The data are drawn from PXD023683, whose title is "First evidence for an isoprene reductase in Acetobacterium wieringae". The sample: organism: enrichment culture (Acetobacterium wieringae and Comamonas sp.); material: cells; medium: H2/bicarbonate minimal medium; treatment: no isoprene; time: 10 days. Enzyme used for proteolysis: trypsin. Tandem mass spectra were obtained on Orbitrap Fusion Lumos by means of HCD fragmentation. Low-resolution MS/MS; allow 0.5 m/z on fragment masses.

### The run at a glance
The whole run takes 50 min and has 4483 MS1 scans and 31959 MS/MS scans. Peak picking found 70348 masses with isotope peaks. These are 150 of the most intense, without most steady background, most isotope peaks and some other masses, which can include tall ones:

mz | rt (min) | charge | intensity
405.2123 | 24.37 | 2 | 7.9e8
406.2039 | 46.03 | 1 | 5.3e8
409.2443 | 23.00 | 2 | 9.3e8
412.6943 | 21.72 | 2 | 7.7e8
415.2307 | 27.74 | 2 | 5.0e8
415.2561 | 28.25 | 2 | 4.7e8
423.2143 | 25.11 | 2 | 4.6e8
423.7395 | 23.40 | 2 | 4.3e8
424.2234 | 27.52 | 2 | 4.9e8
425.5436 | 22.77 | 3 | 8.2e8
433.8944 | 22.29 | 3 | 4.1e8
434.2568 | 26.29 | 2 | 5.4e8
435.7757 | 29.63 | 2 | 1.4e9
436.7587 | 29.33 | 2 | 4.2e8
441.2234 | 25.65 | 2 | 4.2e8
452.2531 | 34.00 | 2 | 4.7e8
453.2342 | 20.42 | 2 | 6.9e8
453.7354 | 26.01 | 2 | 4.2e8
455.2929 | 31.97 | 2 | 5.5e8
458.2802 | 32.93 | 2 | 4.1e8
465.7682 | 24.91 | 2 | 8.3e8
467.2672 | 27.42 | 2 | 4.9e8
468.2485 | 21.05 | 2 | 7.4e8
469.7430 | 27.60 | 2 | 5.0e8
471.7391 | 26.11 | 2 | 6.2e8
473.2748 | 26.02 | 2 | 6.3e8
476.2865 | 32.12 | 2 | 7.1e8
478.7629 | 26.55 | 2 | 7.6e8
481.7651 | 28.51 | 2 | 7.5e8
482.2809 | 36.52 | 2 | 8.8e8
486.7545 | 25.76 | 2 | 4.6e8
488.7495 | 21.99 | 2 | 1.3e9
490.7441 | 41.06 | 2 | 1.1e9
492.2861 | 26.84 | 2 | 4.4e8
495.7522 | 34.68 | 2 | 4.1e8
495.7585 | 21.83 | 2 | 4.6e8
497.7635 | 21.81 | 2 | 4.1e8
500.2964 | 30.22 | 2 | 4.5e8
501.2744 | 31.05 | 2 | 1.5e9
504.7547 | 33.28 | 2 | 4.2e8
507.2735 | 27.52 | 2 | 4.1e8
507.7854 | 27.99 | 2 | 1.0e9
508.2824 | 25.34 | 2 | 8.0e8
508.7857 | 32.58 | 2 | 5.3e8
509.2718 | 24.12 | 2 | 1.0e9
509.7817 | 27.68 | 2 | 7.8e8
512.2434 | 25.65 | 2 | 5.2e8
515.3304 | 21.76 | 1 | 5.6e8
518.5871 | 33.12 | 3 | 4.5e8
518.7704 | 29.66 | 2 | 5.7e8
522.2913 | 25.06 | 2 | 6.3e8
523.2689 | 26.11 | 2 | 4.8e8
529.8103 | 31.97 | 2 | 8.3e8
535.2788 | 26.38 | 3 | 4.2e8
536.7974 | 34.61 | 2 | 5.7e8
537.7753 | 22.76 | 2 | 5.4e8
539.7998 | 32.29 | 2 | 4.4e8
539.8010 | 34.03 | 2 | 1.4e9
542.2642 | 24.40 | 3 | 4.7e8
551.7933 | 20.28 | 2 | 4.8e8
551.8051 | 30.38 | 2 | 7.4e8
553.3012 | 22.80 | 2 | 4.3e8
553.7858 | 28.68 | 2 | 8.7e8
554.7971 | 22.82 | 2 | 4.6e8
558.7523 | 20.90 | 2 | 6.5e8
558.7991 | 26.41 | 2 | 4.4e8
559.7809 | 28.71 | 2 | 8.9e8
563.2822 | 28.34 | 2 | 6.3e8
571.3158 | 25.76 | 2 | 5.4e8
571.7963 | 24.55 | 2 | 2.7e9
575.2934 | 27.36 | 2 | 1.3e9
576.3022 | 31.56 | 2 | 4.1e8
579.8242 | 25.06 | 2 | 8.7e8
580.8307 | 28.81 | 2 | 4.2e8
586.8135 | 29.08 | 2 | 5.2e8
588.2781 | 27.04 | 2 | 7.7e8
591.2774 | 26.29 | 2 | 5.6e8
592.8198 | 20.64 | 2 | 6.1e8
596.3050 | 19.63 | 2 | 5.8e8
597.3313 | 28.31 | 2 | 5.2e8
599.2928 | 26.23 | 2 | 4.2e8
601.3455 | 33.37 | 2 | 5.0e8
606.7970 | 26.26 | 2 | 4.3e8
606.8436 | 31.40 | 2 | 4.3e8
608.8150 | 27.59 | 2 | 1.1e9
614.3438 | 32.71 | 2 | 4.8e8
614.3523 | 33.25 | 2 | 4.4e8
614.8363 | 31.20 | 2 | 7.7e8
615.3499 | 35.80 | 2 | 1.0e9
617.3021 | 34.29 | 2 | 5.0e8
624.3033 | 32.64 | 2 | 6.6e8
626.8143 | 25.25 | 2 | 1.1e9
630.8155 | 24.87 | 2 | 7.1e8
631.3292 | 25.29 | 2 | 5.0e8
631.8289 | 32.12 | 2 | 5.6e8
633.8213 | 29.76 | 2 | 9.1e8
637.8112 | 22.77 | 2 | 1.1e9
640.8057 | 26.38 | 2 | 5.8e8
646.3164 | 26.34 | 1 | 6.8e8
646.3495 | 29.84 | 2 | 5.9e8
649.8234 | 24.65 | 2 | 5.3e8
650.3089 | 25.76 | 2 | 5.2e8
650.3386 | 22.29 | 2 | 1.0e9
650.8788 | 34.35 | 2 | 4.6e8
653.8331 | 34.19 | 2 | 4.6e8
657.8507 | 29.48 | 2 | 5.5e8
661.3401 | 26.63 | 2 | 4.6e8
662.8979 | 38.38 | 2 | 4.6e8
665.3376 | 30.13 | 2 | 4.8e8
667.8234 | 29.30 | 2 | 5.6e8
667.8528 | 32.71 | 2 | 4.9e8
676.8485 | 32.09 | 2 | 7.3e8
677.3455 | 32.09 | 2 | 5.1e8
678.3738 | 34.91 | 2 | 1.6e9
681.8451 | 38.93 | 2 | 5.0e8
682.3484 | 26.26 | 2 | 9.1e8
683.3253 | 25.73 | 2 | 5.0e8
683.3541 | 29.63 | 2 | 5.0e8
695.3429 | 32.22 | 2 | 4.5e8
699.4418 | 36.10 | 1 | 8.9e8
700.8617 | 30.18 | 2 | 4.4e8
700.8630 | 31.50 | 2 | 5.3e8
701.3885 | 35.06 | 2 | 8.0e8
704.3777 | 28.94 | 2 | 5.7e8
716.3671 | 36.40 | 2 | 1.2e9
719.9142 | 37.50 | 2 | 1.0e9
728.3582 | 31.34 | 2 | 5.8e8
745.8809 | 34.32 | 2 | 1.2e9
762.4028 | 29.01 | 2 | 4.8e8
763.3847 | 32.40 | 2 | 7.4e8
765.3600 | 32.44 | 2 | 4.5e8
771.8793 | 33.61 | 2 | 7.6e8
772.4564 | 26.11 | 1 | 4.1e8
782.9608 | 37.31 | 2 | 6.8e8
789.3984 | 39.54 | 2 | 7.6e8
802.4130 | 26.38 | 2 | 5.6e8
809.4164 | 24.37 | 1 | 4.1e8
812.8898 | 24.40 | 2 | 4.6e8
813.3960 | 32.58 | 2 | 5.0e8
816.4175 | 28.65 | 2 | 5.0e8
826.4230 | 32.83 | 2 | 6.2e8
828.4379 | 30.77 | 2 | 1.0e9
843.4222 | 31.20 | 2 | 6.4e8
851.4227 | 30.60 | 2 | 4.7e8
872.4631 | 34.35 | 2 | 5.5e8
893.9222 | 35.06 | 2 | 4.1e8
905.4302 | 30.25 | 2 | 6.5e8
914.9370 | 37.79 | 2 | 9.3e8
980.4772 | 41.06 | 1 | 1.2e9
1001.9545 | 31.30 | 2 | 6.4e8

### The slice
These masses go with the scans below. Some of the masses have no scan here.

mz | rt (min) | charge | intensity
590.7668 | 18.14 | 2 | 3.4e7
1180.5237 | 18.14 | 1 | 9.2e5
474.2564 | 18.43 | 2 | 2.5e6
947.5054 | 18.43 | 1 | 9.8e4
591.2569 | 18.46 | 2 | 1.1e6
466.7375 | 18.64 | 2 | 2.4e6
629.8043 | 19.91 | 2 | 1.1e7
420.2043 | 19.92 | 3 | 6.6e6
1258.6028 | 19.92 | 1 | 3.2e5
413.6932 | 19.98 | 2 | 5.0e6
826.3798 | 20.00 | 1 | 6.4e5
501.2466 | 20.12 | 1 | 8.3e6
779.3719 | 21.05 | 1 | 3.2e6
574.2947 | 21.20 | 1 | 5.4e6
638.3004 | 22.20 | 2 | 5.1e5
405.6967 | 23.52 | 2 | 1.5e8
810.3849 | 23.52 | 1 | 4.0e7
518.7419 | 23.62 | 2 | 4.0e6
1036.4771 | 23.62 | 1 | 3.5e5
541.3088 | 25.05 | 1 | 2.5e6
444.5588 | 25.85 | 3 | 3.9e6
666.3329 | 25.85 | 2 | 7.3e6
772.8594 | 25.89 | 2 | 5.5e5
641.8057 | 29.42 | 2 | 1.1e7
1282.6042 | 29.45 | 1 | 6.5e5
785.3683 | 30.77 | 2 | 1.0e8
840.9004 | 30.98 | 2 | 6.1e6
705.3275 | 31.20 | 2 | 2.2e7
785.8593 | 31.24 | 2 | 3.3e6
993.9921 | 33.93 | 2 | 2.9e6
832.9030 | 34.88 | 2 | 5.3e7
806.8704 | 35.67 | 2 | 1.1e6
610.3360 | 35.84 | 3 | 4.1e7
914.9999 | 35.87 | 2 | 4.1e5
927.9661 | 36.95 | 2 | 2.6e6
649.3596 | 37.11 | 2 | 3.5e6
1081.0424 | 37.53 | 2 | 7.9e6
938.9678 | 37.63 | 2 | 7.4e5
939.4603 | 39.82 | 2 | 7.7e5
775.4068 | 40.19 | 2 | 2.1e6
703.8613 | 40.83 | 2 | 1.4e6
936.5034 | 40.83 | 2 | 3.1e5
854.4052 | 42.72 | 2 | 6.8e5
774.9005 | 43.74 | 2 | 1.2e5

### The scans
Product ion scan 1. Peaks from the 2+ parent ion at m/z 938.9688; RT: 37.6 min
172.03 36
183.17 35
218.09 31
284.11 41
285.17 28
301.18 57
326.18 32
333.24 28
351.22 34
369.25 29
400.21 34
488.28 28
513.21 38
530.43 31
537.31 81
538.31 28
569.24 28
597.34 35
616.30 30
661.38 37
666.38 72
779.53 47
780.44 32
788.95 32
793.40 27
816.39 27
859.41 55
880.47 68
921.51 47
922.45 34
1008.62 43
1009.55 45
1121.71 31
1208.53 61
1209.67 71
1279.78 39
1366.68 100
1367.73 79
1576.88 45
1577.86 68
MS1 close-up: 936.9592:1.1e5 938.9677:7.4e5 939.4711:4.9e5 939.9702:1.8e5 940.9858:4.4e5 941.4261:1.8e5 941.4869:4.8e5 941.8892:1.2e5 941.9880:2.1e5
Suggested sequence: NGEPLSASIQTIEGFDAK
Est. probability: 0.99
Labelled peaks: 172.03 (b2); 218.09 (y2); 284.11 (b3-NH3); 301.18 (b3); 333.24 (y3); 537.31 (y5); 538.31 (y5 isotope); 666.38 (y6); 779.53 (y7); 788.95 (y15^2+); 880.47 (y8); 1008.62 (y9); 1121.71 (y10); 1208.53 (y11); 1279.78 (y12); 1366.68 (y13); 1367.73 (y13 isotope); 1576.88 (y15)

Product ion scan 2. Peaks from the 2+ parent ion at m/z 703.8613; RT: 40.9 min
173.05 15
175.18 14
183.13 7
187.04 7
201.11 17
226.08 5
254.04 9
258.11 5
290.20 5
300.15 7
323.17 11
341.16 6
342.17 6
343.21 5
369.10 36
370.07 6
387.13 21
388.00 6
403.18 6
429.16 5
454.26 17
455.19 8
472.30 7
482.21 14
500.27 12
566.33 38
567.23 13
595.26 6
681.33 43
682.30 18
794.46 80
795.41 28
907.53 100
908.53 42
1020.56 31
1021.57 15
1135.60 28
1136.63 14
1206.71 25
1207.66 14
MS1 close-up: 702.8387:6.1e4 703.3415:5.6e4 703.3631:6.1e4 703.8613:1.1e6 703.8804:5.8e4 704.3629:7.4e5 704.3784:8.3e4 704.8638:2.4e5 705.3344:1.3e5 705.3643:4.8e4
Suggested sequence: EAADILLDYIDR
Est. probability: 0.99
Labelled peaks: 173.05 (a2); 175.18 (y1); 183.13 (b2-H2O); 201.11 (b2); 254.04 (b3-H2O); 290.20 (y2); 369.10 (b4-H2O); 370.07 (b4-H2O isotope); 387.13 (b4); 388.00 (b4 isotope); 403.18 (y3); 454.26 (y7^2+); 472.30 (a5); 482.21 (b5-H2O); 500.27 (b5); 566.33 (y4); 567.23 (y4 isotope); 595.26 (b6-H2O); 681.33 (y5); 682.30 (y5 isotope); 794.46 (y6); 795.41 (y6 isotope); 907.53 (y7); 908.53 (y7 isotope); 1020.56 (y8); 1021.57 (y8 isotope); 1135.60 (y9); 1136.63 (y9 isotope); 1206.71 (y10); 1207.66 (y10 isotope)

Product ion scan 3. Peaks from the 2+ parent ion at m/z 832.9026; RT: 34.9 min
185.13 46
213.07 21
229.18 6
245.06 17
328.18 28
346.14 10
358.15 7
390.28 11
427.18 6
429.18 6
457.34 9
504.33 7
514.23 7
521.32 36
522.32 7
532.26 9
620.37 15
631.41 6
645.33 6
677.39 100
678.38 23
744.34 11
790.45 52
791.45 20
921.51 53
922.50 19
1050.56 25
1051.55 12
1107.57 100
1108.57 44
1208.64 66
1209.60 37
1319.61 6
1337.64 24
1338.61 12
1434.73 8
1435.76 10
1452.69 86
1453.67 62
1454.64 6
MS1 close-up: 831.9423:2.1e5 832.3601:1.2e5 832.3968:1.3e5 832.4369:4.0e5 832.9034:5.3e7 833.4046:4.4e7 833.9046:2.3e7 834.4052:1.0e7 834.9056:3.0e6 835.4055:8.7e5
Suggested sequence: VIDETGEMLGVMNTR
Est. probability: 0.99
Labelled peaks: 185.13 (a2); 213.07 (b2); 328.18 (b3); 390.28 (y3); 429.18 (a4); 457.34 (b4); 504.33 (y4-NH3); 521.32 (y4); 522.32 (y4 isotope); 620.37 (y5); 677.39 (y6); 678.38 (y6 isotope); 744.34 (b7); 790.45 (y7); 791.45 (y7 isotope); 921.51 (y8); 922.50 (y8 isotope); 1050.56 (y9); 1051.55 (y9 isotope); 1107.57 (y10); 1108.57 (y10 isotope); 1208.64 (y11); 1209.60 (y11 isotope); 1319.61 (y12-H2O); 1337.64 (y12); 1338.61 (y12 isotope); 1434.73 (y13-H2O); 1435.76 (y13-NH3); 1452.69 (y13); 1453.67 (y13 isotope)

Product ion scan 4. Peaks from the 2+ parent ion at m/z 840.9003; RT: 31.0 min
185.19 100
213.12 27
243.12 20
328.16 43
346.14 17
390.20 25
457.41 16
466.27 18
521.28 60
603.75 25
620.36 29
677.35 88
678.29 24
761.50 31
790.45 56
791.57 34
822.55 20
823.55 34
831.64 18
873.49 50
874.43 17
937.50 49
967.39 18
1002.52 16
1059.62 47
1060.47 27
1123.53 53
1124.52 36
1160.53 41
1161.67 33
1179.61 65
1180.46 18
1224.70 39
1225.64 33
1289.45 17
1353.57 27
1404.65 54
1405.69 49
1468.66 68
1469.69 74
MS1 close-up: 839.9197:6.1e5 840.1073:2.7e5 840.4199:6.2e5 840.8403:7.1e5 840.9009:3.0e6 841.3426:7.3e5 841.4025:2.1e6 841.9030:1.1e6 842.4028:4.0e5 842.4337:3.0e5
Compared with scan 3, this peptide measures about 16.00 Da heavier. The peaks in common include that scan's b2, b3, b4, y3, y4, y5, y6 and y7. Shifted by that mass: that scan's y8 to 937.50, y10 to 1123.53, y11 to 1224.70, y12 to 1353.57, y13 to 1468.66.
Suggested sequence: VIDETGEM[+15.9949]LGVMNTR
Est. probability: 0.99
Labelled peaks: 185.19 (a2); 213.12 (b2); 328.16 (b3); 390.20 (y3); 457.41 (b4); 521.28 (y4); 603.75 (y11-H2O^2+); 620.36 (y5); 677.35 (y6); 678.29 (y6 isotope); 790.45 (y7); 791.57 (y7 isotope); 831.64 (prec-H2O^2+); 937.50 (y8); 1123.53 (y10); 1124.52 (y10 isotope); 1160.53 (b11); 1161.67 (b11 isotope); 1224.70 (y11); 1225.64 (y11 isotope); 1353.57 (y12); 1468.66 (y13); 1469.69 (y13 isotope)

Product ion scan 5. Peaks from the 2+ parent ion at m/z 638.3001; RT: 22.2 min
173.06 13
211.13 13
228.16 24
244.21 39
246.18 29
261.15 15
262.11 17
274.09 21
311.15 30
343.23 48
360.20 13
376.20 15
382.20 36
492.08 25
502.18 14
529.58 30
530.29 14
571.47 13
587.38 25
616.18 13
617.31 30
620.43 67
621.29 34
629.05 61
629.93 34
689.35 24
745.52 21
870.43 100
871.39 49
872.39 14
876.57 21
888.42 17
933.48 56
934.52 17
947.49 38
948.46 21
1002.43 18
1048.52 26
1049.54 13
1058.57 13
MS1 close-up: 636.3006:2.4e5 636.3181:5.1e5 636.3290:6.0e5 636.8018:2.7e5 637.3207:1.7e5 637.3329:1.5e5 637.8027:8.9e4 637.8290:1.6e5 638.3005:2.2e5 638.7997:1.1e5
Suggested sequence: ARN[+0.9840]EDSIENAR
Est. probability: 0.98
Labelled peaks: 211.13 (b2-NH3); 228.16 (b2); 246.18 (y2); 343.23 (b3); 360.20 (y3); 587.38 (b5); 629.05 (prec-H2O^2+); 689.35 (y6); 888.42 (a8); 933.48 (y8); 934.52 (y8 isotope); 1048.52 (y9); 1049.54 (y9 isotope)

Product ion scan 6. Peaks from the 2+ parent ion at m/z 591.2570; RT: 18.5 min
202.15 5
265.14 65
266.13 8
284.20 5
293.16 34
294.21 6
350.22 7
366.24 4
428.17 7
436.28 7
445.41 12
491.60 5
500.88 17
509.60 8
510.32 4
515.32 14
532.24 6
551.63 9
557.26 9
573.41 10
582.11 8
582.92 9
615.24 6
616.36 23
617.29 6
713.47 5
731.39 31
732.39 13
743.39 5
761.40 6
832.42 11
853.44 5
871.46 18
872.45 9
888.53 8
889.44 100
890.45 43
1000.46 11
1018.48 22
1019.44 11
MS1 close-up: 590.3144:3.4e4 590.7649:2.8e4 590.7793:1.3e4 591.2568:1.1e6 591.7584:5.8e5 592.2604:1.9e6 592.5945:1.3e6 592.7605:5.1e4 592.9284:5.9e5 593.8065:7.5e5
Suggested sequence: YEGTN[+0.9840]TSGSHK
Est. probability: 0.98
Labelled peaks: 265.14 (a2); 284.20 (y2); 293.16 (b2); 350.22 (b3); 366.24 (y7^2+); 428.17 (y4); 436.28 (y9-H2O^2+); 445.41 (y9^2+); 500.88 (y10-H2O^2+); 515.32 (y5); 616.36 (y6); 617.29 (y6 isotope); 713.47 (y7-H2O); 731.39 (y7); 732.39 (y7 isotope); 832.42 (y8); 871.46 (y9-H2O); 889.44 (y9); 890.45 (y9 isotope); 1000.46 (y10-H2O); 1018.48 (y10); 1019.44 (y10 isotope)

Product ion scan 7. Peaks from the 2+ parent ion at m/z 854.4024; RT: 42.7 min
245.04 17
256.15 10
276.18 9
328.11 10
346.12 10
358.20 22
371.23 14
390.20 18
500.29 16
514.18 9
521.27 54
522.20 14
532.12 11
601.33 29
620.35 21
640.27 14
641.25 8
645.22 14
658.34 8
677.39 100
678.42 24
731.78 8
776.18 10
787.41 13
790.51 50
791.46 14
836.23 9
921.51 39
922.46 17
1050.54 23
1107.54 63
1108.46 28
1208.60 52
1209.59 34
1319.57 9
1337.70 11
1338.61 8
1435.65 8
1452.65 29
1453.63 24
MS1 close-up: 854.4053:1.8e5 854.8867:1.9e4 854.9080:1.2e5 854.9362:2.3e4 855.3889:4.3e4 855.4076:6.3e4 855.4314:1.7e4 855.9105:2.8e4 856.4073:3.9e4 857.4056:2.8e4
Relative to scan 3, the neutral mass is about 43.00 Da heavier. Recurring here: scan 3's y6, y7, y8, y9, y10, y11, y12 and y13. Moved by the same mass: that scan's b2 to 256.15, b3 to 371.23, b4 to 500.29, b7 to 787.41.
Suggested sequence: [+43.0058]-VIDETGEMLGVMNTR
Est. probability: 0.85
Labelled peaks: 256.15 (b2); 276.18 (y2); 371.23 (b3); 390.20 (y3); 500.29 (b4); 521.27 (y4); 522.20 (y4 isotope); 601.33 (b5); 620.35 (y5); 640.27 (b6-H2O); 658.34 (b6); 677.39 (y6); 678.42 (y6 isotope); 787.41 (b7); 790.51 (y7); 791.46 (y7 isotope); 921.51 (y8); 922.46 (y8 isotope); 1050.54 (y9); 1107.54 (y10); 1108.46 (y10 isotope); 1208.60 (y11); 1209.59 (y11 isotope); 1319.57 (y12-H2O); 1337.70 (y12); 1338.61 (y12 isotope); 1435.65 (y13-NH3); 1452.65 (y13); 1453.63 (y13 isotope)

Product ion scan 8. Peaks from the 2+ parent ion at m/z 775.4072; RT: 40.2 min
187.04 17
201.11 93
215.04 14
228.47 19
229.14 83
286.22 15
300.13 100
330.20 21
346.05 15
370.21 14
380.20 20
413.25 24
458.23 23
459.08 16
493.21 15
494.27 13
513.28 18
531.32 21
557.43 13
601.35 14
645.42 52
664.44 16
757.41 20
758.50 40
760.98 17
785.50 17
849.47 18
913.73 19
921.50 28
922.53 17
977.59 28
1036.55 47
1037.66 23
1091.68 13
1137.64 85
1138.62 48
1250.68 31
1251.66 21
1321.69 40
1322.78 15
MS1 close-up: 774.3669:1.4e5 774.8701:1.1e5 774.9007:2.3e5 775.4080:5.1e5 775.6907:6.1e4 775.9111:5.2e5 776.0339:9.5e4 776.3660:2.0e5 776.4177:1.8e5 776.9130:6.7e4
Suggested sequence: DIALTDYINGLDVK
Est. probability: 0.99
Labelled peaks: 201.11 (a2); 229.14 (b2); 300.13 (b3); 380.20 (y7^2+); 413.25 (b4); 513.28 (y5-H2O); 531.32 (y5); 601.35 (a6); 645.42 (y6); 758.50 (y7); 921.50 (y8); 922.53 (y8 isotope); 1036.55 (y9); 1037.66 (y9 isotope); 1137.64 (y10); 1138.62 (y10 isotope); 1250.68 (y11); 1251.66 (y11 isotope); 1321.69 (y12); 1322.78 (y12 isotope)

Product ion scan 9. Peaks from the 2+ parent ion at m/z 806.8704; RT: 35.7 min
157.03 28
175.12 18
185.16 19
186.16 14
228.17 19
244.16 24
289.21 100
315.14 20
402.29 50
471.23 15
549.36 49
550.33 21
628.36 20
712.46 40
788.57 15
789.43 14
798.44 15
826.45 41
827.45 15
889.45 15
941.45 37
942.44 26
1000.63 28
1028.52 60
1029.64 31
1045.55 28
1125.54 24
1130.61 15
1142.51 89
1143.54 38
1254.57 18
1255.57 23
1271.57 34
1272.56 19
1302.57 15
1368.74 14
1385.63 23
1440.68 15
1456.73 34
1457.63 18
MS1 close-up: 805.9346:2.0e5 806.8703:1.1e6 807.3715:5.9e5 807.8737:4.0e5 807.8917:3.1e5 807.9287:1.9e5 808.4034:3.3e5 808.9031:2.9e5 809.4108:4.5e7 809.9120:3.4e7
Suggested sequence: [+43.0058]-IANENSDNYFIGGR
Est. probability: 0.85
Labelled peaks: 157.03 (b1); 175.12 (y1); 228.17 (b2); 289.21 (y3); 402.29 (y4); 471.23 (b4); 549.36 (y5); 550.33 (y5 isotope); 712.46 (y6); 826.45 (y7); 827.45 (y7 isotope); 941.45 (y8); 942.44 (y8 isotope); 1028.52 (y9); 1029.64 (y9 isotope); 1125.54 (y10-NH3); 1142.51 (y10); 1143.54 (y10 isotope); 1254.57 (y11-NH3); 1271.57 (y11); 1272.56 (y11 isotope); 1385.63 (y12); 1456.73 (y13); 1457.63 (y13 isotope)

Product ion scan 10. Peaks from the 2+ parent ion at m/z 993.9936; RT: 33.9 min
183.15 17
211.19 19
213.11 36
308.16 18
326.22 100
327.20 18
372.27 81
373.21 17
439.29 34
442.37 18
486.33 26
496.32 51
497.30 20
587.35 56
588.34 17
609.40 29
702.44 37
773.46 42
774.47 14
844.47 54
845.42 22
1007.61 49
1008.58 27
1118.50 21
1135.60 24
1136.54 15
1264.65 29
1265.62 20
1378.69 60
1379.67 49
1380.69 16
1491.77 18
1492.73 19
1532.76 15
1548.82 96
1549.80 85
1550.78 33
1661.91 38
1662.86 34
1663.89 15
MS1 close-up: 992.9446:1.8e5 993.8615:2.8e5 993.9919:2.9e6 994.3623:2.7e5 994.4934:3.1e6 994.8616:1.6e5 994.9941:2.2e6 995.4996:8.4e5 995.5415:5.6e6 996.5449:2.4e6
Suggested sequence: DPILGLNEQYAADTNPQK
Est. probability: 0.99
Labelled peaks: 213.11 (b2); 308.16 (b3-H2O); 326.22 (b3); 372.27 (y3); 373.21 (y3 isotope); 439.29 (b4); 486.33 (y4); 496.32 (b5); 497.30 (b5 isotope); 587.35 (y5); 588.34 (y5 isotope); 609.40 (b6); 702.44 (y6); 773.46 (y7); 774.47 (y7 isotope); 844.47 (y8); 845.42 (y8 isotope); 1007.61 (y9); 1008.58 (y9 isotope); 1118.50 (y10-NH3); 1135.60 (y10); 1136.54 (y10 isotope); 1264.65 (y11); 1265.62 (y11 isotope); 1378.69 (y12); 1379.67 (y12 isotope); 1491.77 (y13); 1492.73 (y13 isotope); 1548.82 (y14); 1549.80 (y14 isotope); 1661.91 (y15); 1662.86 (y15 isotope)

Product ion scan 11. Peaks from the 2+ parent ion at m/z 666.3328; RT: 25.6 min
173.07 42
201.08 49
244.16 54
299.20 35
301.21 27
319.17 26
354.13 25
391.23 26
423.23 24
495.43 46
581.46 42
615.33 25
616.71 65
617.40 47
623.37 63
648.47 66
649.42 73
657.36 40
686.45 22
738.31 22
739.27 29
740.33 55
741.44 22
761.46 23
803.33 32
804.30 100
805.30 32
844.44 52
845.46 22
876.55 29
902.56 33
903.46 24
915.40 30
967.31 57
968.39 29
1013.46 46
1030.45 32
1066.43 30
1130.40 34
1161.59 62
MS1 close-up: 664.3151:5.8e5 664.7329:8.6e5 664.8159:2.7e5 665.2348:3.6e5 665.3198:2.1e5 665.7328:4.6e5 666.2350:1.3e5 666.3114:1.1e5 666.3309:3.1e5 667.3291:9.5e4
Suggested sequence: VAGDLDNRGDATK
Est. probability: 0.99
Labelled peaks: 301.21 (y3-H2O); 319.17 (y3); 495.43 (y9^2+); 581.46 (y11^2+); 616.71 (y12^2+); 657.36 (prec-H2O^2+); 761.46 (y7); 876.55 (y8); 1013.46 (b10); 1161.59 (y11)

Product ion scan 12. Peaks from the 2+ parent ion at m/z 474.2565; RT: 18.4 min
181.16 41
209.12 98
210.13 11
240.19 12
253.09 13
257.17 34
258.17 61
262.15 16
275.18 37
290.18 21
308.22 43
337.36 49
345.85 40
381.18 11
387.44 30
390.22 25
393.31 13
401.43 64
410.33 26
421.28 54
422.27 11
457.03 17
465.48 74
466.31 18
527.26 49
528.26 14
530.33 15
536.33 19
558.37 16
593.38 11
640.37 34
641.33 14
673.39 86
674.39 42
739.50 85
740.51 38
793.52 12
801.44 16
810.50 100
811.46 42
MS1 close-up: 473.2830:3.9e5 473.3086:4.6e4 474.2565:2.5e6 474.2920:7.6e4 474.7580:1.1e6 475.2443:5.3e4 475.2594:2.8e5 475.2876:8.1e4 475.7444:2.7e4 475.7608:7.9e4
Suggested sequence: HAVIHDQK
Est. probability: 0.99
Labelled peaks: 181.16 (a2); 209.12 (b2); 257.17 (y2-H2O); 275.18 (y2); 290.18 (b3-H2O); 308.22 (b3); 337.36 (b6^2+); 390.22 (y3); 393.31 (a4); 401.43 (b7^2+); 421.28 (b4); 422.27 (b4 isotope); 465.48 (prec-H2O^2+); 527.26 (y4); 528.26 (y4 isotope); 530.33 (a5); 558.37 (b5); 640.37 (y5); 641.33 (y5 isotope); 673.39 (b6); 674.39 (b6 isotope); 739.50 (y6); 740.51 (y6 isotope); 793.52 (y7-NH3); 801.44 (b7); 810.50 (y7); 811.46 (y7 isotope)

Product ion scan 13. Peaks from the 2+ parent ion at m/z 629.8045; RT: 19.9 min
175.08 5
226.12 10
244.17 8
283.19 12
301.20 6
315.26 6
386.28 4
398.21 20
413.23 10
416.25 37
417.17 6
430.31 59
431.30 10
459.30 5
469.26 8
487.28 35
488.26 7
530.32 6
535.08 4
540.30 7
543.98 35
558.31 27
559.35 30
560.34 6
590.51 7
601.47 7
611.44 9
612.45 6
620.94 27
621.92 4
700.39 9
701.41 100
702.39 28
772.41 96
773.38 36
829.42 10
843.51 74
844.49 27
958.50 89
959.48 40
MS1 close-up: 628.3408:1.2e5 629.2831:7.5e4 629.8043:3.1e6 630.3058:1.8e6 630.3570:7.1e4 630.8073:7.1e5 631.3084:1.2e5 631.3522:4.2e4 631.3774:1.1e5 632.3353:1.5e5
Suggested sequence: GDKDAAAAEPASR
Est. probability: 0.99
Labelled peaks: 175.08 (y1); 244.17 (y2-H2O); 283.19 (b3-H2O); 301.20 (b3); 315.26 (y3-H2O); 398.21 (b4-H2O); 413.23 (y4-NH3 or y9-H2O^2+); 416.25 (b4); 417.17 (b4 isotope); 430.31 (y4); 431.30 (y4 isotope); 459.30 (a5); 469.26 (b5-H2O); 487.28 (b5); 488.26 (b5 isotope); 530.32 (a6); 540.30 (b6-H2O); 543.98 (y11^2+); 558.31 (b6); 559.35 (y5); 560.34 (y5 isotope); 611.44 (b7-H2O); 620.94 (prec-H2O^2+); 700.39 (b8); 701.41 (y7); 702.39 (y7 isotope); 772.41 (y8); 773.38 (y8 isotope); 829.42 (b9); 843.51 (y9); 844.49 (y9 isotope); 958.50 (y10); 959.48 (y10 isotope)

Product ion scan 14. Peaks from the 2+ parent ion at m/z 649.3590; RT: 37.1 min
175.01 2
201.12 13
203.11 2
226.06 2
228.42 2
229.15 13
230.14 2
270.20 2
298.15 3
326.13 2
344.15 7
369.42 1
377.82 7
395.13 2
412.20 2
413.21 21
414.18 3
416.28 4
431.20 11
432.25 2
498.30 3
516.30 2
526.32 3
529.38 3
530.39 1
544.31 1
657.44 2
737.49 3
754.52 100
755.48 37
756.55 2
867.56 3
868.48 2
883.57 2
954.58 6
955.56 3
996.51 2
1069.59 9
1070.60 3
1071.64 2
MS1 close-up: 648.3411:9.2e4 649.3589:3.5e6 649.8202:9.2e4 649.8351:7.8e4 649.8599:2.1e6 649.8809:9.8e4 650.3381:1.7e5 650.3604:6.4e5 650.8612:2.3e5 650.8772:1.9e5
Suggested sequence: DLDSIPQIGALR
Est. probability: 0.99
Labelled peaks: 175.01 (y1); 201.12 (a2); 229.15 (b2); 270.20 (y2-H2O); 326.13 (b3-H2O); 344.15 (b3); 377.82 (y7^2+); 413.21 (b4-H2O); 416.28 (y4); 431.20 (b4); 432.25 (b4 isotope); 529.38 (y5); 544.31 (b5); 737.49 (y7-NH3); 754.52 (y7); 755.48 (y7 isotope); 867.56 (y8); 868.48 (y8 isotope); 954.58 (y9); 955.56 (y9 isotope); 1069.59 (y10); 1070.60 (y10 isotope)

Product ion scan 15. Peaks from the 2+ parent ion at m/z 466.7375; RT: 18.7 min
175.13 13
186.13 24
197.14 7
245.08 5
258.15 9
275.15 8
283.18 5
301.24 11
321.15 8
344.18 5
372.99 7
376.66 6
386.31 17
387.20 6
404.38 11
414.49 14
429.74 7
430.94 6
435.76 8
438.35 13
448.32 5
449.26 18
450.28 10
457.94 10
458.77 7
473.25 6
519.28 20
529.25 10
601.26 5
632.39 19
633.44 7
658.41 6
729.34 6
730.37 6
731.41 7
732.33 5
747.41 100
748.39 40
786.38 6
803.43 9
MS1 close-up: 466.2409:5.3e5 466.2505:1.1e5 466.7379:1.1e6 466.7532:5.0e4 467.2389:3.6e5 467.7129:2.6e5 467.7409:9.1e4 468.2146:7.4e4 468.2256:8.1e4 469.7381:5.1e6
Suggested sequence: GKDLDEQK
Est. probability: 0.99
Labelled peaks: 186.13 (b2); 258.15 (y2-NH3); 275.15 (y2); 283.18 (b3-H2O); 301.24 (b3); 386.31 (a4 or y3-H2O); 404.38 (y3); 438.35 (y7^2+); 457.94 (prec-H2O^2+); 519.28 (y4); 529.25 (b5); 632.39 (y5); 633.44 (y5 isotope); 658.41 (b6); 729.34 (y6-H2O); 747.41 (y6); 748.39 (y6 isotope); 786.38 (b7)

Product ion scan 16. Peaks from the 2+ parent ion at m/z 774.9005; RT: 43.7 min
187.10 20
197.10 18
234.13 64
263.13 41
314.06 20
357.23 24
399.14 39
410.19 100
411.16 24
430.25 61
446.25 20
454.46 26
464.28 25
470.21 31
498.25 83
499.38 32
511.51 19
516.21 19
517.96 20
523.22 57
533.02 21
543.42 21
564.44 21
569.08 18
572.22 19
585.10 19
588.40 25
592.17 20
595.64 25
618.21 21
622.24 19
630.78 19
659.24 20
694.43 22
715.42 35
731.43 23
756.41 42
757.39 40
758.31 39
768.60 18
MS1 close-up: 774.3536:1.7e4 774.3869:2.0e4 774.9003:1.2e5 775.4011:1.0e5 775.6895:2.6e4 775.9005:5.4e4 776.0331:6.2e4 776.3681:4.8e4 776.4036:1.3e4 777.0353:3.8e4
Suggested sequence: DFFLVPTAEVPVTN
Est. probability: 0.85
Labelled peaks: 234.13 (y2); 263.13 (b2); 410.19 (b3); 411.16 (b3 isotope); 430.25 (y4); 523.22 (b4); 622.24 (b5)

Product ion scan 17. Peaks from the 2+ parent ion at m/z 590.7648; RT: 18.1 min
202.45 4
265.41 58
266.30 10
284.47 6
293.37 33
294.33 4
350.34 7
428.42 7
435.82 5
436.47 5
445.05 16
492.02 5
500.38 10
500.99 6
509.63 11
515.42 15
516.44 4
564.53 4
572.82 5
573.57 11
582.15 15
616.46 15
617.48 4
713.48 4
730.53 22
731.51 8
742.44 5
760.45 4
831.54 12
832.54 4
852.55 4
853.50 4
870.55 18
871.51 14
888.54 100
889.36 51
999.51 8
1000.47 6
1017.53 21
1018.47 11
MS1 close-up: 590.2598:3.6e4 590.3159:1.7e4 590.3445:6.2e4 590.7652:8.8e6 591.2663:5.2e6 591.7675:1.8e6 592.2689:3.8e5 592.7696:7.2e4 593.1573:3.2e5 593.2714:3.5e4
Against scan 6, this peptide measures about 0.98 Da lighter. Recurring here: that scan's b2, b3, y2, y4, y5, y6 and y9^2+.
Suggested sequence: YEGTNTSGSHK
Est. probability: 0.99
Labelled peaks: 265.41 (a2); 284.47 (y2); 293.37 (b2); 350.34 (b3); 428.42 (y4); 435.82 (y9-H2O^2+); 445.05 (y9^2+); 500.38 (y10-H2O^2+); 509.63 (y10^2+); 515.42 (y5); 516.44 (y5 isotope); 582.15 (prec-H2O^2+); 616.46 (y6); 617.48 (y6 isotope); 713.48 (y7-NH3); 730.53 (y7); 731.51 (y7 isotope); 831.54 (y8); 832.54 (y8 isotope); 870.55 (y9-H2O); 888.54 (y9); 889.36 (y9 isotope); 999.51 (y10-H2O); 1000.47 (y10-H2O isotope); 1017.53 (y10 or b10-NH3)

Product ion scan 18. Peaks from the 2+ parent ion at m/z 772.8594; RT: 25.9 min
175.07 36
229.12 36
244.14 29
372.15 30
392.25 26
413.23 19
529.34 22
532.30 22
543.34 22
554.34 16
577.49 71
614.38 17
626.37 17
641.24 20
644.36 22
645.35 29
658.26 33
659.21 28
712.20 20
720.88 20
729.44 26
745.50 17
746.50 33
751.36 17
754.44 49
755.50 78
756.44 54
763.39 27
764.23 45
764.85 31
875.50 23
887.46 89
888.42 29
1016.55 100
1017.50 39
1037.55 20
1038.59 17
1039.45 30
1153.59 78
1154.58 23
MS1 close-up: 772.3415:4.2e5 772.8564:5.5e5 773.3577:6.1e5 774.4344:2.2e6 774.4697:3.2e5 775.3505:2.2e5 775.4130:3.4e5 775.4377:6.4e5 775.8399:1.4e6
Suggested sequence: NNYHEIEINNER
Est. probability: 0.99
Labelled peaks: 175.07 (y1); 229.12 (b2); 392.25 (b3); 529.34 (b4); 532.30 (y4); 577.49 (y9^2+); 641.24 (b5-NH3); 645.35 (y5); 658.26 (b5); 764.23 (prec-H2O^2+); 887.46 (y7); 888.42 (y7 isotope); 1016.55 (y8); 1017.50 (y8 isotope); 1153.59 (y9); 1154.58 (y9 isotope)

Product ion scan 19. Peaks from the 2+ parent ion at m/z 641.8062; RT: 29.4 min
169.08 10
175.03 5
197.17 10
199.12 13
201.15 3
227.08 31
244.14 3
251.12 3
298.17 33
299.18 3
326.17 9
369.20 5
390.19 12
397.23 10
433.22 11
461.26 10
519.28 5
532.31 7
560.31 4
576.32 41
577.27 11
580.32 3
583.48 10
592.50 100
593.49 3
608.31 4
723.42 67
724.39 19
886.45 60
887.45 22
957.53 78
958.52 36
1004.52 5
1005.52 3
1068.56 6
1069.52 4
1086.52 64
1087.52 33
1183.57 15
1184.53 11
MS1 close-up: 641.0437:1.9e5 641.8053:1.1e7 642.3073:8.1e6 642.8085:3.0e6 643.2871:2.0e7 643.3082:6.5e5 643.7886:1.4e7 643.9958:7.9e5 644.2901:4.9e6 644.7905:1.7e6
Suggested sequence: VPEAYFGESGAR
Est. probability: 0.99
Labelled peaks: 169.08 (a2); 175.03 (y1); 197.17 (b2); 298.17 (a3); 326.17 (b3); 369.20 (a4); 390.19 (y4); 397.23 (b4); 519.28 (y5); 532.31 (a5); 560.31 (b5); 576.32 (y6); 577.27 (y6 isotope); 583.48 (y11-H2O^2+); 592.50 (y11^2+); 723.42 (y7); 724.39 (y7 isotope); 886.45 (y8); 887.45 (y8 isotope); 957.53 (y9); 958.52 (y9 isotope); 1068.56 (y10-H2O); 1086.52 (y10); 1087.52 (y10 isotope); 1183.57 (y11); 1184.53 (y11 isotope)

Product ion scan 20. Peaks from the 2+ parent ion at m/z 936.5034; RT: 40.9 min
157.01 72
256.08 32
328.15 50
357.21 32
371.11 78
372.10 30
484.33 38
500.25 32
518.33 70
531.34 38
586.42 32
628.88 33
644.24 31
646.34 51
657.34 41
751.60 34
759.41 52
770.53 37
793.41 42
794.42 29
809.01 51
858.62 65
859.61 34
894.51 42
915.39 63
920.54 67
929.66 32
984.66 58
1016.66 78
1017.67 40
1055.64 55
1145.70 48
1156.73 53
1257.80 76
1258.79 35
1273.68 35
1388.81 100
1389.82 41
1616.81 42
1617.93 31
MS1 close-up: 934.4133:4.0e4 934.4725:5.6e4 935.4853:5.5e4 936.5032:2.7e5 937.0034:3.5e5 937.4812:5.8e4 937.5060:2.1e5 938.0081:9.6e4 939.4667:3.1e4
Suggested sequence: [+43.0058]-LVDLDQESAVLKEELK
Est. probability: 0.85
Labelled peaks: 157.01 (b1); 256.08 (b2); 371.11 (b3); 484.33 (b4); 518.33 (y4); 646.34 (y5); 751.60 (y13^2+); 759.41 (y6); 809.01 (y14^2+); 858.62 (y7); 859.61 (y7 isotope); 929.66 (y8); 1016.66 (y9); 1017.67 (y9 isotope); 1145.70 (y10); 1273.68 (y11); 1388.81 (y12); 1389.82 (y12 isotope); 1616.81 (y14); 1617.93 (y14 isotope)

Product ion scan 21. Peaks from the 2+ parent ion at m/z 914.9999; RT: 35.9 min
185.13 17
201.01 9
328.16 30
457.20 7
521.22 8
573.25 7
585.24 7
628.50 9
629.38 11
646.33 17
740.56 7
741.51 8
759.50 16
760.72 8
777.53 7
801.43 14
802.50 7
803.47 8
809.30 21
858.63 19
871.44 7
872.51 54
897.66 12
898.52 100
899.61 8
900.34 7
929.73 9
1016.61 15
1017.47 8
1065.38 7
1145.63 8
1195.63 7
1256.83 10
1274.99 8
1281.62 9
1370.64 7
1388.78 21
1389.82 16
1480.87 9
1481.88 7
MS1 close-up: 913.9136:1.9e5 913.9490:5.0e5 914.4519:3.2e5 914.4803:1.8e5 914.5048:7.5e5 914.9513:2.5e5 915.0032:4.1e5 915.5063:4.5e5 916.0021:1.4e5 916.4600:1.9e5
Compared with scan 20, this peptide measures about 43.01 Da lighter. Recurring here: scan 20's y5, y6, y7, y8, y9, y10, y12 and y14^2+. Shifted by that mass: that scan's b3 to 328.16.
Suggested sequence: LVDLDQESAVLKEELK
Est. probability: 0.99
Labelled peaks: 185.13 (a2); 328.16 (b3); 573.25 (y10^2+); 628.50 (y5-H2O or y11-H2O^2+); 629.38 (y5-NH3); 646.33 (y5); 741.51 (y6-H2O); 759.50 (y6); 809.30 (y14^2+); 858.63 (y7); 872.51 (a8); 900.34 (b8); 929.73 (y8); 1016.61 (y9); 1017.47 (y9 isotope); 1145.63 (y10); 1256.83 (y11-NH3); 1370.64 (y12-H2O); 1388.78 (y12); 1389.82 (y12 isotope)

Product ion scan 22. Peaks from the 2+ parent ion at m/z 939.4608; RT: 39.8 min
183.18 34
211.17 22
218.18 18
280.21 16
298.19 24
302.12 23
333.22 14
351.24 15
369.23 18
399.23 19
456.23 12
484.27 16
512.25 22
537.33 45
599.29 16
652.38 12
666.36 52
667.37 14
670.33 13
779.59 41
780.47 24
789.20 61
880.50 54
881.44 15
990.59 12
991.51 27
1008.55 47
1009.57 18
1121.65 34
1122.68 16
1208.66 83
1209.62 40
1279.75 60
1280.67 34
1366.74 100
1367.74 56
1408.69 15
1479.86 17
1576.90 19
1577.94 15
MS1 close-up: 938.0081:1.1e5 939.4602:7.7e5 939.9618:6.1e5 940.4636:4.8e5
Compared with scan 1, the neutral mass is about 0.98 Da heavier. Recurring here: that scan's y8, y9, y10, y11, y12, y13, y15 and y15^2+.
Suggested sequence: N[+0.9840]GEPLSASIQTIEGFDAK
Est. probability: 0.98
Labelled peaks: 218.18 (y2); 302.12 (b3); 333.22 (y3); 399.23 (b4); 484.27 (a5); 512.25 (b5); 537.33 (y5); 599.29 (b6); 652.38 (b7-H2O); 666.36 (y6); 667.37 (y6 isotope); 670.33 (b7); 779.59 (y7); 780.47 (y7 isotope); 789.20 (y15^2+); 880.50 (y8); 881.44 (y8 isotope); 990.59 (y9-H2O); 991.51 (y9-NH3); 1008.55 (y9); 1009.57 (y9 isotope); 1121.65 (y10); 1122.68 (y10 isotope); 1208.66 (y11); 1209.62 (y11 isotope); 1279.75 (y12); 1280.67 (y12 isotope); 1366.74 (y13); 1367.74 (y13 isotope); 1479.86 (y14); 1576.90 (y15); 1577.94 (y15 isotope)

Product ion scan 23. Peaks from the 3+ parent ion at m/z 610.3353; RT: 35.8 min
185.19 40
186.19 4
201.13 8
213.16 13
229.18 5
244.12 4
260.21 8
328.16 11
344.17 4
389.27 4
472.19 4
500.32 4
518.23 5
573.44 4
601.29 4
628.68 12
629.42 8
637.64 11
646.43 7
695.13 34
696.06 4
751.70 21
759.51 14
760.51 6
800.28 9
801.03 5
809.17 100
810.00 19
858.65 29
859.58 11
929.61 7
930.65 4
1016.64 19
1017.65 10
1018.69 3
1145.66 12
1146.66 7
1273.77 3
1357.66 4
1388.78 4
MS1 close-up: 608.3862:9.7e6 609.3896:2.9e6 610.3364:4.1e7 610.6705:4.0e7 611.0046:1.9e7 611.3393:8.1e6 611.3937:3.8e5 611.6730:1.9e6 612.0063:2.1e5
Same neutral mass as scan 21, in a different charge state and at about the same time. The peaks in common include that scan's y5, y6, y8, y9, y10, y10^2+, y12 and y14^2+.
Suggested sequence: LVDLDQESAVLKEELK
Est. probability: 0.99
Labelled peaks: 185.19 (a2); 213.16 (b2); 260.21 (y2); 328.16 (b3); 389.27 (y3); 518.23 (y4); 573.44 (y10^2+); 628.68 (y11-H2O^2+ or y11-NH3^2+); 629.42 (y5-NH3); 637.64 (y11^2+); 646.43 (y5); 695.13 (y12^2+); 751.70 (y13^2+); 759.51 (y6); 760.51 (y6 isotope); 800.28 (y14-H2O^2+ or y14-NH3^2+); 809.17 (y14^2+); 858.65 (y7 or y15^2+); 929.61 (y8); 930.65 (y8 isotope); 1016.64 (y9); 1017.65 (y9 isotope); 1145.66 (y10); 1146.66 (y10 isotope); 1273.77 (y11); 1388.78 (y12)

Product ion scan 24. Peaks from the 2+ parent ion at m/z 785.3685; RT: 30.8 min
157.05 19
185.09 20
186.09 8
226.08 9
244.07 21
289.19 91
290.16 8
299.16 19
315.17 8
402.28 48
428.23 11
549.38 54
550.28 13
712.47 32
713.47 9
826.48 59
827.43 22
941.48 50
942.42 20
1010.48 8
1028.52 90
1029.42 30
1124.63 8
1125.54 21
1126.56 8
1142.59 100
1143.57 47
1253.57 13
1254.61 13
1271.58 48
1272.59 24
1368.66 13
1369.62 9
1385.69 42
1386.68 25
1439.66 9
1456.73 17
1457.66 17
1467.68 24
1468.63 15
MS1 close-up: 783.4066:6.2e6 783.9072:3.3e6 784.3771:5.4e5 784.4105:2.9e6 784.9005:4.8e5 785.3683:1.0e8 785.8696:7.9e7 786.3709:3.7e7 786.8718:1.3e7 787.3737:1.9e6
Relative to scan 9, the neutral mass is about 43.00 Da lighter. Recurring here: scan 9's y6, y7, y8, y9, y10, y11, y12 and y13. Shifted by that mass: scan 9's b2 to 185.09, b4 to 428.23.
Suggested sequence: IANENSDNYFIGGR
Est. probability: 0.99
Labelled peaks: 157.05 (y1-H2O or a2); 185.09 (b2); 289.19 (y3); 299.16 (b3); 402.28 (y4); 428.23 (b4); 549.38 (y5); 550.28 (y5 isotope); 712.47 (y6); 713.47 (y6 isotope); 826.48 (y7); 827.43 (y7 isotope); 941.48 (y8); 942.42 (y8 isotope); 1010.48 (y9-H2O); 1028.52 (y9); 1029.42 (y9 isotope); 1124.63 (y10-H2O); 1125.54 (y10-NH3); 1126.56 (y10-NH3 isotope); 1142.59 (y10); 1143.57 (y10 isotope); 1253.57 (y11-H2O); 1271.58 (y11); 1272.59 (y11 isotope); 1368.66 (y12-NH3); 1369.62 (y12-NH3 isotope); 1385.69 (y12); 1386.68 (y12 isotope); 1439.66 (y13-NH3); 1456.73 (y13); 1457.66 (y13 isotope)

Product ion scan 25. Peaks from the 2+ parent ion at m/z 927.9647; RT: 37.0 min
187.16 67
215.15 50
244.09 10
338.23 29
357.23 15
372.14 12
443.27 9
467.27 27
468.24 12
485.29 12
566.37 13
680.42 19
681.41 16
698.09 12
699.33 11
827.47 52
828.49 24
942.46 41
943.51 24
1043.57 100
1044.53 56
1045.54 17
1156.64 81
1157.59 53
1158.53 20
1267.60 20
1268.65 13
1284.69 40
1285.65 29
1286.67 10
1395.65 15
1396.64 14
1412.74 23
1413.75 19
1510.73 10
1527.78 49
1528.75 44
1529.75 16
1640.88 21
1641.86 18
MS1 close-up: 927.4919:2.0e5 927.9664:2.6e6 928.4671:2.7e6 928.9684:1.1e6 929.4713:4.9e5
Suggested sequence: TIIDQQLTDFNVEYR
Est. probability: 0.99
Labelled peaks: 187.16 (a2); 215.15 (b2); 338.23 (y2); 443.27 (b4); 467.27 (y3); 566.37 (y4); 680.42 (y5); 698.09 (y11-H2O^2+); 827.47 (y6); 828.49 (y6 isotope); 942.46 (y7); 943.51 (y7 isotope); 1043.57 (y8); 1044.53 (y8 isotope); 1156.64 (y9); 1157.59 (y9 isotope); 1267.60 (y10-NH3); 1268.65 (y10-NH3 isotope); 1284.69 (y10); 1285.65 (y10 isotope); 1395.65 (y11-NH3); 1396.64 (y11-NH3 isotope); 1412.74 (y11); 1413.75 (y11 isotope); 1510.73 (y12-NH3); 1527.78 (y12); 1528.75 (y12 isotope); 1640.88 (y13); 1641.86 (y13 isotope)

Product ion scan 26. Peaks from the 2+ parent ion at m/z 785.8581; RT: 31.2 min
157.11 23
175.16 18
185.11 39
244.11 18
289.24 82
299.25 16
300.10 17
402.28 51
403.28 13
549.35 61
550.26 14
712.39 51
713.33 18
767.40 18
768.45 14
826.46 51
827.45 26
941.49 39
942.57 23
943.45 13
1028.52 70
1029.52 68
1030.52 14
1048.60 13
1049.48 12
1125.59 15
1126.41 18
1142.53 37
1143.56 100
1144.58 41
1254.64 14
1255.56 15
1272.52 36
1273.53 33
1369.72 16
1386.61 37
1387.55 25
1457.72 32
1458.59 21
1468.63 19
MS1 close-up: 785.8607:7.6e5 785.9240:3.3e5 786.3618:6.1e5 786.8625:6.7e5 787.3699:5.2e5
Relative to scan 24, this peptide measures about 0.98 Da heavier. The peaks in common include that scan's b3, y3, y4, y5, y6, y7, y8 and y9.
Suggested sequence: IANEN[+0.9840]SDNYFIGGR
Est. probability: 0.70
Runners-up: IANENSDN[+0.9840]YFIGGR [0.20]; IAN[+0.9840]ENSDNYFIGGR [0.05]
Labelled peaks (first sequence): 157.11 (y1-H2O or a2); 175.16 (y1); 185.11 (b2); 289.24 (y3); 299.25 (b3); 402.28 (y4); 403.28 (y4 isotope); 549.35 (y5); 550.26 (y5 isotope); 712.39 (y6); 713.33 (y6 isotope); 826.46 (y7); 827.45 (y7 isotope); 941.49 (y8); 942.57 (y8 isotope); 1028.52 (y9); 1125.59 (y10-H2O); 1143.56 (y10); 1144.58 (y10 isotope); 1254.64 (a11 or y11-H2O); 1255.56 (y11-NH3); 1272.52 (y11); 1273.53 (y11 isotope); 1386.61 (y12); 1387.55 (y12 isotope); 1457.72 (y13); 1458.59 (y13 isotope)

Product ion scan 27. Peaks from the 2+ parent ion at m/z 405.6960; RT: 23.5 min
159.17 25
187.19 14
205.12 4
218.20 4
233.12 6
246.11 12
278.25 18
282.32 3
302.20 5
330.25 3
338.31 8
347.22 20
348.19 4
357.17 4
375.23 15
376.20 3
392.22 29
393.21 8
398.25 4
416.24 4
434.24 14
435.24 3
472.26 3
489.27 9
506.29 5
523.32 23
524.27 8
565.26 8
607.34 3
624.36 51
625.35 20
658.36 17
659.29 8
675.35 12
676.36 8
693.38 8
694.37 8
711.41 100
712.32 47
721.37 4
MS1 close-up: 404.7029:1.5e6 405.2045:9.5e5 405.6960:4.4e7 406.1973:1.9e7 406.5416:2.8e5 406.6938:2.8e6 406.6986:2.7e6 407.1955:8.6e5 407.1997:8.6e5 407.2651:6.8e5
Suggested sequence: VSTMNMK
Est. probability: 0.99
Labelled peaks: 159.17 (a2); 187.19 (b2); 278.25 (y2); 347.22 (y6-H2O^2+); 375.23 (y3-NH3); 376.20 (y3-NH3 isotope); 392.22 (y3); 393.21 (y3 isotope); 506.29 (y4-NH3); 523.32 (y4); 524.27 (y4 isotope); 607.34 (y5-NH3); 624.36 (y5); 625.35 (y5 isotope); 693.38 (y6-H2O); 694.37 (y6-NH3); 711.41 (y6); 712.32 (y6 isotope)

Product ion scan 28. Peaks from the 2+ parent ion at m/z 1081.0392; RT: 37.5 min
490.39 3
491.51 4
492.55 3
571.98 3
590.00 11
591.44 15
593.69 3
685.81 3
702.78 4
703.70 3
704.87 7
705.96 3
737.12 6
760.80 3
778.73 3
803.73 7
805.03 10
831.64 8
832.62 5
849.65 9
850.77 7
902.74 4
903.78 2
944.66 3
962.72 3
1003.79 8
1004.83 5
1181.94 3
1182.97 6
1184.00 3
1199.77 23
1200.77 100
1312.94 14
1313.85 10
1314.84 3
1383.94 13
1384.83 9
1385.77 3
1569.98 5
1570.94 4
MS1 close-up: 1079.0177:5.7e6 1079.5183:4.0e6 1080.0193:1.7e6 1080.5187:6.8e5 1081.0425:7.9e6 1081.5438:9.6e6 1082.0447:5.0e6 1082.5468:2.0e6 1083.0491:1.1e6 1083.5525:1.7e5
Suggested sequence: LFTDDGEAIPVTVVDVSNNR
Est. probability: 0.90
Labelled peaks: 490.39 (y4); 591.44 (y11-H2O^2+); 778.73 (b7); 803.73 (y7); 831.64 (b8-H2O); 832.62 (b8-H2O isotope); 849.65 (b8); 902.74 (y8); 903.78 (y8 isotope); 944.66 (b9-H2O); 962.72 (b9); 1003.79 (y9); 1004.83 (y9 isotope); 1181.94 (y11-H2O); 1182.97 (y11-NH3); 1184.00 (y11-NH3 isotope); 1199.77 (y11); 1312.94 (y12); 1313.85 (y12 isotope); 1383.94 (y13); 1384.83 (y13 isotope); 1569.98 (y15); 1570.94 (y15 isotope)

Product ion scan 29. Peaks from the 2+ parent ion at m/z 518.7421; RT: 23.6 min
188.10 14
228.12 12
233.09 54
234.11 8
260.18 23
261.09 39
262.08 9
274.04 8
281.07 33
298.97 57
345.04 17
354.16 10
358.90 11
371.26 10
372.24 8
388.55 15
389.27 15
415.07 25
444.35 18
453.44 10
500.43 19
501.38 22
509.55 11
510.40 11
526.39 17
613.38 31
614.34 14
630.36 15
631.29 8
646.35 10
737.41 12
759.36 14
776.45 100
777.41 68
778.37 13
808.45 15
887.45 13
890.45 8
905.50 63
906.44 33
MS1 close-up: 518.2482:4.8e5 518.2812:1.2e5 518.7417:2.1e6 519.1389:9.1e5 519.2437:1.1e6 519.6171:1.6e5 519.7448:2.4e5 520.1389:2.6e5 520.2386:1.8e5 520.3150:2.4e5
Suggested sequence: MEYSHEIK
Est. probability: 0.99
Labelled peaks: 233.09 (a2); 260.18 (y2); 261.09 (b2); 371.26 (y3-H2O); 389.27 (y3); 453.44 (y7^2+); 526.39 (y4); 613.38 (y5); 614.34 (y5 isotope); 630.36 (b5-H2O); 759.36 (b6-H2O); 776.45 (y6); 887.45 (y7-H2O); 890.45 (b7); 905.50 (y7); 906.44 (y7 isotope)

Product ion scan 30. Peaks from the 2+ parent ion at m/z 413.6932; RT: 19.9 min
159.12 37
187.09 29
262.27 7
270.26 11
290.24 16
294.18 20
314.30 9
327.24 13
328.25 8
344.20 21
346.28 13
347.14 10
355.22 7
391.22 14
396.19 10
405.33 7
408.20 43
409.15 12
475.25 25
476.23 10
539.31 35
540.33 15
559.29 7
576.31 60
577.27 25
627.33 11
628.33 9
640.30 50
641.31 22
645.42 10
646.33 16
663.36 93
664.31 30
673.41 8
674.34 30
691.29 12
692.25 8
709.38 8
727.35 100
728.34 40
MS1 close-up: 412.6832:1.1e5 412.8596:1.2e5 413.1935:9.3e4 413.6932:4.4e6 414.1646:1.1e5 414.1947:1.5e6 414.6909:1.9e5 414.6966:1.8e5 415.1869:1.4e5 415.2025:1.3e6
Compared with scan 27, this peptide measures about 15.99 Da heavier. The peaks in common include scan 27's b2. Moved by the same mass: scan 27's y2 to 294.18, y3 to 408.20, y4 to 539.31, y5 to 640.30, y6 to 727.35.
Suggested sequence: VSTMNM[+15.9949]K
Est. probability: 0.99
Labelled peaks: 159.12 (a2); 187.09 (b2); 270.26 (b3-H2O or y4^2+); 294.18 (y2); 355.22 (y6-H2O^2+); 391.22 (y3-NH3 or a4); 408.20 (y3); 409.15 (y3 isotope); 539.31 (y4); 540.33 (y4 isotope); 640.30 (y5); 641.31 (y5 isotope); 709.38 (y6-H2O); 727.35 (y6); 728.34 (y6 isotope)

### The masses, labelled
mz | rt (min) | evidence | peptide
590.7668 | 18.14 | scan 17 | YEGTNTSGSHK
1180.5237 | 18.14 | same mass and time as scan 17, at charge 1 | YEGTNTSGSHK
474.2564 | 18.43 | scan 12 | HAVIHDQK
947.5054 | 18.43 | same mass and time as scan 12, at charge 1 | HAVIHDQK
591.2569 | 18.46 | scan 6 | YEGTN[+0.9840]TSGSHK
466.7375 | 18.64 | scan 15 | GKDLDEQK
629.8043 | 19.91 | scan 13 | GDKDAAAAEPASR
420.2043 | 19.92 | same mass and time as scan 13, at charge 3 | GDKDAAAAEPASR
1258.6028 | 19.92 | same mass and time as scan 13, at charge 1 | GDKDAAAAEPASR
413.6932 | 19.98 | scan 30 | VSTMNM[+15.9949]K
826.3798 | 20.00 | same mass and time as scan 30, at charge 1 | VSTMNM[+15.9949]K
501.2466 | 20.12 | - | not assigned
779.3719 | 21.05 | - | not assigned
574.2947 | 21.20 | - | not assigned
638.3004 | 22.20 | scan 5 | ARN[+0.9840]EDSIENAR
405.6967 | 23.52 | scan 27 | VSTMNMK
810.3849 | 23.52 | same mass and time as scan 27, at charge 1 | VSTMNMK
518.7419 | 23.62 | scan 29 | MEYSHEIK
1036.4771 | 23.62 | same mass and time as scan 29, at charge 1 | MEYSHEIK
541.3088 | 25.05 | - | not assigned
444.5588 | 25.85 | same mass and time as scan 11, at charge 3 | VAGDLDNRGDATK
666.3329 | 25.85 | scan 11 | VAGDLDNRGDATK
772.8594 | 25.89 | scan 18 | NNYHEIEINNER
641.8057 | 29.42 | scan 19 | VPEAYFGESGAR
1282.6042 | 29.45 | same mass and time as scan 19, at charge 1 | VPEAYFGESGAR
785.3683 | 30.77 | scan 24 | IANENSDNYFIGGR
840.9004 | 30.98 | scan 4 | VIDETGEM[+15.9949]LGVMNTR
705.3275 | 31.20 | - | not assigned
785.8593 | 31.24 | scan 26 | IANEN[+0.9840]SDNYFIGGR (site uncertain)
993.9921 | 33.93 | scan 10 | DPILGLNEQYAADTNPQK
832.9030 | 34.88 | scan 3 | VIDETGEMLGVMNTR
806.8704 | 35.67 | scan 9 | [+43.0058]-IANENSDNYFIGGR
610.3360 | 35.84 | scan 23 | LVDLDQESAVLKEELK
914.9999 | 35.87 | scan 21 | LVDLDQESAVLKEELK
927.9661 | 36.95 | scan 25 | TIIDQQLTDFNVEYR
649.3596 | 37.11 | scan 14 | DLDSIPQIGALR
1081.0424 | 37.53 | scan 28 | LFTDDGEAIPVTVVDVSNNR
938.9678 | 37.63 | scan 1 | NGEPLSASIQTIEGFDAK
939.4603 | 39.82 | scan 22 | N[+0.9840]GEPLSASIQTIEGFDAK
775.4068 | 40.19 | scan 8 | DIALTDYINGLDVK
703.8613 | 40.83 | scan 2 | EAADILLDYIDR
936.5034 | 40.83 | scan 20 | [+43.0058]-LVDLDQESAVLKEELK
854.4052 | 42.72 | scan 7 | [+43.0058]-VIDETGEMLGVMNTR
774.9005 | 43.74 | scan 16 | DFFLVPTAEVPVTN